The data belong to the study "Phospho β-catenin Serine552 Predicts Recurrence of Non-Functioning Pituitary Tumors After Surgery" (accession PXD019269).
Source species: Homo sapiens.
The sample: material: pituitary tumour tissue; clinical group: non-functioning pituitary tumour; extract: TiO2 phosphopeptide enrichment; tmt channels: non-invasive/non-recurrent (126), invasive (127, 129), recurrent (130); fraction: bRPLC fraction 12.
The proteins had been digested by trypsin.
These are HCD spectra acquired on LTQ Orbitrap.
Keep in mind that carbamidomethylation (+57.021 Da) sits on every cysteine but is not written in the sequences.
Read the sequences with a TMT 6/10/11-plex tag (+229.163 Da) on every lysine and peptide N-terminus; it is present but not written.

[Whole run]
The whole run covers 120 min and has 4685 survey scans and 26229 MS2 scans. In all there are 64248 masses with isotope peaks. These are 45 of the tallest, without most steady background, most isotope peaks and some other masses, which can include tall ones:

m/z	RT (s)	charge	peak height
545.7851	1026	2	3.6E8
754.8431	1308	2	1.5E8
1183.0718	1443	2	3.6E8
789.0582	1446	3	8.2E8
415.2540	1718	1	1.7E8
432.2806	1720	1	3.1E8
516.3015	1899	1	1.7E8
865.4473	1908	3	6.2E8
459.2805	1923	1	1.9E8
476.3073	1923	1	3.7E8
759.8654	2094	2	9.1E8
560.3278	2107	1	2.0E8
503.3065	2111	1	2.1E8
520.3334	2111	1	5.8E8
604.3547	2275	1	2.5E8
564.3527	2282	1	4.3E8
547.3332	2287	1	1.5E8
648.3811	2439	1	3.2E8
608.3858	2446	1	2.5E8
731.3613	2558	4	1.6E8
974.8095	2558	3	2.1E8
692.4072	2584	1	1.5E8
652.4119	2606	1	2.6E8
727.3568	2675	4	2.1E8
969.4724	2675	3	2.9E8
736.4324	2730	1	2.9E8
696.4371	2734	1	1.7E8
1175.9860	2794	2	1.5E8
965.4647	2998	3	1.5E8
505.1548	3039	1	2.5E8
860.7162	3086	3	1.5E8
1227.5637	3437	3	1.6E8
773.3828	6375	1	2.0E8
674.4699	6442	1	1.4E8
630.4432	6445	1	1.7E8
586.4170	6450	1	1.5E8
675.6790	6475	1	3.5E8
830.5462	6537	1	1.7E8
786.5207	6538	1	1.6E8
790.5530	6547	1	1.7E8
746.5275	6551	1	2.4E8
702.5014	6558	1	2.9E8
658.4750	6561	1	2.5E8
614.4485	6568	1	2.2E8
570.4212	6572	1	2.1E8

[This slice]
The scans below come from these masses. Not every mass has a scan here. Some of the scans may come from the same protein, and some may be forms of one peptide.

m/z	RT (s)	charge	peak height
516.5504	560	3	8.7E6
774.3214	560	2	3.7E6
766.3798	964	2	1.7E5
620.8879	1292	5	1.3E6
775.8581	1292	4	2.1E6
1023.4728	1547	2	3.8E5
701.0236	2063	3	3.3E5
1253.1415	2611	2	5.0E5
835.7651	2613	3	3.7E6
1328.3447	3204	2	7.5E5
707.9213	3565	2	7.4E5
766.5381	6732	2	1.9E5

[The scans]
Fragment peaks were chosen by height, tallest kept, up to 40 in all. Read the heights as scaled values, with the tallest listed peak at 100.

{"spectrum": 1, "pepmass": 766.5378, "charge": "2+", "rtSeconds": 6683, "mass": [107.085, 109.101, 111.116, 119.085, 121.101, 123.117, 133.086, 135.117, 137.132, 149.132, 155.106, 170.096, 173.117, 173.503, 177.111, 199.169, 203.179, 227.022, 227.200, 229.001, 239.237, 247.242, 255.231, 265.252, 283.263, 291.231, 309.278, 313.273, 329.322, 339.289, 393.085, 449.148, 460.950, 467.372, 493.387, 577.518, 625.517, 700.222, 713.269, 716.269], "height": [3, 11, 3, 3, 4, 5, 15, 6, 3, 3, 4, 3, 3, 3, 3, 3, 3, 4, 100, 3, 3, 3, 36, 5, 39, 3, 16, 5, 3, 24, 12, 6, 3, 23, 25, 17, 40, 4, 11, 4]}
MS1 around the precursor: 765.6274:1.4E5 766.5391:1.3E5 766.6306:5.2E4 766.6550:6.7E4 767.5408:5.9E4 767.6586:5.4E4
Suggested sequence: unidentified

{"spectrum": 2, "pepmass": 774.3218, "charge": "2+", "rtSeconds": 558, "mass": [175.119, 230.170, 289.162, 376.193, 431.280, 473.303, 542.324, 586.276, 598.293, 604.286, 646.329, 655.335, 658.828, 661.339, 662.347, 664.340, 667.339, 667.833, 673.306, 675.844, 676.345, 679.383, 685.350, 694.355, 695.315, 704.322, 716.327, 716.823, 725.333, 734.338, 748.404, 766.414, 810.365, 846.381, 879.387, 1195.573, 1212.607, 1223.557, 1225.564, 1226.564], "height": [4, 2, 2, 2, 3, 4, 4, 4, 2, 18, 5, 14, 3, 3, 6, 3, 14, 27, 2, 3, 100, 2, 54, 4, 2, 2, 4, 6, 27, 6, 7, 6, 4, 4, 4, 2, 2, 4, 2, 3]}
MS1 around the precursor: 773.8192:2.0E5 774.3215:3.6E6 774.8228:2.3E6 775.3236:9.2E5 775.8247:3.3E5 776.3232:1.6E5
Suggested sequence: SRS(+79.97)HS(+79.97)PMSNR, 90%; S(+79.97)RSHS(+79.97)PMSNR, 5%
The doubt is over which residue is modified.
Ions assigned (first sequence): 175.12 = y1, 289.16 = y2, 376.19 = y3, 604.29 = y5, 473.30 = b2, 586.28 = y5-H2O, 673.31 = y6-H3PO4, 810.37 = y7-H3PO4, 542.32 = b3-H3PO4, 679.38 = b4-H3PO4, 846.38 = b5-H3PO4, 725.33 = precursor-H3PO4++, 230.17 = tag ion

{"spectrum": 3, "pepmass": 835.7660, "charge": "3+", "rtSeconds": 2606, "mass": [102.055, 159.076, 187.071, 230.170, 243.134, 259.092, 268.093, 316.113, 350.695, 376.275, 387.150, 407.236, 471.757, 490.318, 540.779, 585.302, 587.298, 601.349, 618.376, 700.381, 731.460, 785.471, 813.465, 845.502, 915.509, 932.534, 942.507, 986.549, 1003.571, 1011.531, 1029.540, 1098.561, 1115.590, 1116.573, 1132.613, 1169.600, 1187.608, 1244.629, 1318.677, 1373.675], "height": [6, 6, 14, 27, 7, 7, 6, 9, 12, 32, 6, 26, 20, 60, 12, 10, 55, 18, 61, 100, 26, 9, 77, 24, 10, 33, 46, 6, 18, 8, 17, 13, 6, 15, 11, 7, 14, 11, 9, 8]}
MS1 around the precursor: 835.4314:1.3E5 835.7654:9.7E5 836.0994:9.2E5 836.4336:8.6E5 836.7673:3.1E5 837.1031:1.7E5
Suggested sequence: AGNDLIESSAGEEASNLQNK, 99%
Ions assigned: 376.28 = y1, 490.32 = y2, 618.38 = y3, 731.46 = y4, 845.50 = y5, 932.53 = y6, 1003.57 = y7, 1132.61 = y8, 1318.68 = y10, 587.30 = b4, 700.38 = b5, 813.47 = b6, 942.51 = b7, 1029.54 = b8, 1116.57 = b9, 1187.61 = b10, 1244.63 = b11, 1373.68 = b12, 601.35 = y3-NH3, 915.51 = y6-NH3, 986.55 = y7-NH3, 1115.59 = y8-NH3, 1011.53 = b8-H2O, 1098.56 = b9-H2O, 1169.60 = b10-H2O, 785.47 = a6, 159.08 = internal SA, 187.07 = internal GE, 243.13 = internal IE, 259.09 = internal EE, 316.11 = internal GEE, 387.15 = internal AGEE, 102.06 = imm E, 230.17 = tag ion

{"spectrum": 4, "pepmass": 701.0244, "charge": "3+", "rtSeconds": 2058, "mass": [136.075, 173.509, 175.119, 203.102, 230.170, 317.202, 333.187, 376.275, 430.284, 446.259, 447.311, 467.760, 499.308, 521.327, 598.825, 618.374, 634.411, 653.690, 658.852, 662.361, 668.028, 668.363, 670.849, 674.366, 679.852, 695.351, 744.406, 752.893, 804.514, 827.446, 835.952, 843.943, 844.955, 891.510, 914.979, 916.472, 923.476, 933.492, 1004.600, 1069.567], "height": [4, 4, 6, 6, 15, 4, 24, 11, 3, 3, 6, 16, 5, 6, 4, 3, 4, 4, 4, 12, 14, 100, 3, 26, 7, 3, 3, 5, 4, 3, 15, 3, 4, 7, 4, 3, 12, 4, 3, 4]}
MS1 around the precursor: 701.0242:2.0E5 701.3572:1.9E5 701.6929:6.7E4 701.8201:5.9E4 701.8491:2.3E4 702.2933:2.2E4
Suggested sequence: SIS(+79.97)TSGPLDKEDTGR, 80%; SISTS(+79.97)GPLDKEDTGR, 15%
The doubt is over which residue is modified.
Ions assigned (first sequence): 175.12 = y1, 333.19 = y3, 467.76 = y6++, 658.85 = y10++, 752.89 = y12++, 317.20 = b1, 430.28 = b2, 843.94 = y14-H3PO4++, 499.31 = b3-H3PO4, 744.41 = b6-H3PO4, 1069.57 = b9-H3PO4, 835.95 = b12-H3PO4++, 914.98 = b14-H3PO4++, 668.36 = precursor-H3PO4+++, 695.35 = precursor-NH3+++, 230.17 = tag ion

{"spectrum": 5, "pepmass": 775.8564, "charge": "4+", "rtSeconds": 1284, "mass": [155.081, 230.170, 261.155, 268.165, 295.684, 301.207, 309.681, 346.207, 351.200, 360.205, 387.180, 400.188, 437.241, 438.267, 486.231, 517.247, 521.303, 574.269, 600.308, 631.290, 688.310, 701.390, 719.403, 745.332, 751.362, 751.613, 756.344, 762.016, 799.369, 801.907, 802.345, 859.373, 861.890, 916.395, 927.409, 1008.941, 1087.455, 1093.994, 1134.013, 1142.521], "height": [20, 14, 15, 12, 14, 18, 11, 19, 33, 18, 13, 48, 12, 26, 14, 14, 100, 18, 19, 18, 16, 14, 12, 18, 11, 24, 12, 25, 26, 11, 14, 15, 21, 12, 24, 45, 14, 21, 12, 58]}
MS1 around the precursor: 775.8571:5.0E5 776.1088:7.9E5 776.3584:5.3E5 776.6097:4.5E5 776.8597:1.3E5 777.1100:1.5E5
Suggested sequence: AHT(+79.97)PTPGIYMGRPTHSGGGGGGGGGGGGGGGGR, 98%
Ions assigned: 517.25 = y7, 574.27 = y8, 631.29 = y9, 688.31 = y10, 745.33 = y11, 859.37 = y13, 916.40 = y14, 1087.46 = y17, 861.89 = y23++, 927.41 = y24++, 1008.94 = y25++, 1093.99 = y27++, 1142.52 = y28++, 762.02 = y28+++, 301.21 = b1, 438.27 = b2, 486.23 = b7++, 1134.01 = y28-NH3++, 521.30 = b3-H3PO4, 261.16 = b3-H3PO4++, 309.68 = b4-H3PO4++, 719.40 = b5-H3PO4, 799.37 = b5-H2O, 360.21 = b5-H3PO4++, 400.19 = b5-H2O++, 437.24 = b7-H3PO4++, 751.36 = precursor-H3PO4++++, 155.08 = internal PG, 268.17 = internal PGI, 230.17 = tag ion, 751.61 = precursor-H3PO4++++ 13C

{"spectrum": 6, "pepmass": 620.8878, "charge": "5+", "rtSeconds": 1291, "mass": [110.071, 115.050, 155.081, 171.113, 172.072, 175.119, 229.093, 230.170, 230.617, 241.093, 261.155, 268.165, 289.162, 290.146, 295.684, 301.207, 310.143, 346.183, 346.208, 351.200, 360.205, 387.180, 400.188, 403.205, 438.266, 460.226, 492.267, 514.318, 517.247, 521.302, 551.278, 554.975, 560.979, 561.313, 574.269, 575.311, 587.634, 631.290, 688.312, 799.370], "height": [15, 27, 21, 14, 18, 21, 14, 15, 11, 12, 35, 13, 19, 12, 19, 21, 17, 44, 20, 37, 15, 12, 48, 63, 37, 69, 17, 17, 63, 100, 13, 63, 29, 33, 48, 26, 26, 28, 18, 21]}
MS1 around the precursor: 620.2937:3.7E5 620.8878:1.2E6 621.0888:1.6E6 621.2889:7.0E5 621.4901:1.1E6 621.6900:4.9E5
Same neutral mass as scan 5, in a different charge state and at about the same time. Recurring here: scan 5's b1, b2, y7, y8, y9 and y10.
Suggested sequence: AHT(+79.97)PTPGIYMGRPTHSGGGGGGGGGGGGGGGGR, 90%
Ions assigned: 175.12 = y1, 289.16 = y3, 346.18 = y4, 403.21 = y5, 460.23 = y6, 230.62 = y6++, 517.25 = y7, 574.27 = y8, 631.29 = y9, 688.31 = y10, 301.21 = b1, 438.27 = b2, 310.14 = b3++, 521.30 = b3-H3PO4, 261.16 = b3-H3PO4++, 799.37 = b5-H2O, 360.21 = b5-H3PO4++, 400.19 = b5-H2O++, 575.31 = b9-H3PO4++, 115.05 = internal GG, 155.08 = internal PG, 171.11 = internal GI, 172.07 = internal GGG, 229.09 = internal GGGG, 268.17 = internal PGI, 492.27 = internal RPTH, 110.07 = imm H, 230.17 = tag ion

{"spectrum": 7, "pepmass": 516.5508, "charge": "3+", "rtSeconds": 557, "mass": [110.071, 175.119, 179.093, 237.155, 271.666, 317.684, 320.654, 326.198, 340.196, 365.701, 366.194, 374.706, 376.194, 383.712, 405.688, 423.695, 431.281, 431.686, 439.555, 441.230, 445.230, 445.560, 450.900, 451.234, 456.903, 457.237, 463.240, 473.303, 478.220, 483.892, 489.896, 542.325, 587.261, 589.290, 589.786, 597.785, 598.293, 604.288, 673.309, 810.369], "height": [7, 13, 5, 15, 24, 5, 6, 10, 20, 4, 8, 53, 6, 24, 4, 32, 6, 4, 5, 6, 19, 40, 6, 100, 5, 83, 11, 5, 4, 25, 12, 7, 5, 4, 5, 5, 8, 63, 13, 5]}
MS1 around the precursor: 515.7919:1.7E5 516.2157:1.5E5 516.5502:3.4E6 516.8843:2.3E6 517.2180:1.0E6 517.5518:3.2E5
The same neutral mass as scan 2, at another charge and at about the same time. Shared peaks include scan 2's b2, y1, y3 and y5.
Suggested sequence: SRS(+79.97)HS(+79.97)PMSNR, 98%
Ions assigned: 175.12 = y1, 376.19 = y3, 604.29 = y5, 473.30 = b2, 237.16 = b2++, 320.65 = b3++, 587.26 = y5-NH3, 673.31 = y6-H3PO4, 810.37 = y7-H3PO4, 405.69 = y7-H3PO4++, 542.33 = b3-H3PO4, 271.67 = b3-H3PO4++, 340.20 = b4-H3PO4++, 423.70 = b5-H3PO4++, 483.89 = precursor-H3PO4+++, 110.07 = imm H

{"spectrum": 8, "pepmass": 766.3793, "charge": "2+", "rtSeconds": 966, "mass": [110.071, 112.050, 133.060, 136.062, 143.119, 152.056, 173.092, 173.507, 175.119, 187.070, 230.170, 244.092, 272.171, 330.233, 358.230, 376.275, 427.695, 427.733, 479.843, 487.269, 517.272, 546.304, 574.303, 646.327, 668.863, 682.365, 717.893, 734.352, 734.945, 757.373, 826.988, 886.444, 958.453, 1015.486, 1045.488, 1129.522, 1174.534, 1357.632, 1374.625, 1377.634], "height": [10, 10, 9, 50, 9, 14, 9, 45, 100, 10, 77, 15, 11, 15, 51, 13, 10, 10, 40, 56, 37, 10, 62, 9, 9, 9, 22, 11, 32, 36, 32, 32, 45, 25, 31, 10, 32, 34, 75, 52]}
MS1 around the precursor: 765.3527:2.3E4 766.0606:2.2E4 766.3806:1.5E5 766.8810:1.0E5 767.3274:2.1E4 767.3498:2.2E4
Suggested sequence: QESPSQENIDR, 99%
Ions assigned: 175.12 = y1, 517.27 = y4, 958.45 = y8, 1045.49 = y9, 1174.53 = y10, 358.23 = b1, 487.27 = b2, 574.30 = b3, 886.44 = b6, 1015.49 = b7, 1129.52 = b8, 1357.63 = b10, 330.23 = a1, 546.30 = a3, 757.37 = precursor-H2O++, 244.09 = internal EN, 230.17 = tag ion

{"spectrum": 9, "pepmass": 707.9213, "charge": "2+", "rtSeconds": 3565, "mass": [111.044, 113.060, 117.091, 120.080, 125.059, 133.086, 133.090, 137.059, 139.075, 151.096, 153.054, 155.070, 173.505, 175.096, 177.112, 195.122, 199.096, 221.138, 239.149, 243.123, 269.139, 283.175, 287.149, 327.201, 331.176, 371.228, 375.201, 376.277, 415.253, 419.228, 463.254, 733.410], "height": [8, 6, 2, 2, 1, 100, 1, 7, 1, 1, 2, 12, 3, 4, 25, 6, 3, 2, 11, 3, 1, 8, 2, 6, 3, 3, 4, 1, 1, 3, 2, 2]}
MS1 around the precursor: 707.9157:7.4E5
Suggested sequence: no confident match

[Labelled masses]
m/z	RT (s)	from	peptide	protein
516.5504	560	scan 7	SRS(+79.97)HS(+79.97)PMSNR	TRA2A
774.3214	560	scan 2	SRS(+79.97)HS(+79.97)PMSNR (site uncertain)	TRA2A
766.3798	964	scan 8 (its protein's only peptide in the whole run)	QESPSQENIDR	NUB1 (rests on one peptide)
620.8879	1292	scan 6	AHT(+79.97)PTPGIYMGRPTHSGGGGGGGGGGGGGGGGR	TRA2A
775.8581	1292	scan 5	AHT(+79.97)PTPGIYMGRPTHSGGGGGGGGGGGGGGGGR	TRA2A
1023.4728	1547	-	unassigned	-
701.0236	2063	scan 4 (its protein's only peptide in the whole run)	SIS(+79.97)TSGPLDKEDTGR (site uncertain)	DENND4A (rests on one peptide)
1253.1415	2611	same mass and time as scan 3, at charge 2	AGNDLIESSAGEEASNLQNK	DST
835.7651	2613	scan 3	AGNDLIESSAGEEASNLQNK	DST
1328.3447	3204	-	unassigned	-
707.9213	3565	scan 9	unassigned	-
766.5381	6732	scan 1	unassigned	-

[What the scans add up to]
- Scans 2, 5, 6 and 7: 2 peptides of Transformer-2 protein homolog alpha (TRA2A, Q13595). These scans cover residues 96-105 and 200-232 of its 282 residues.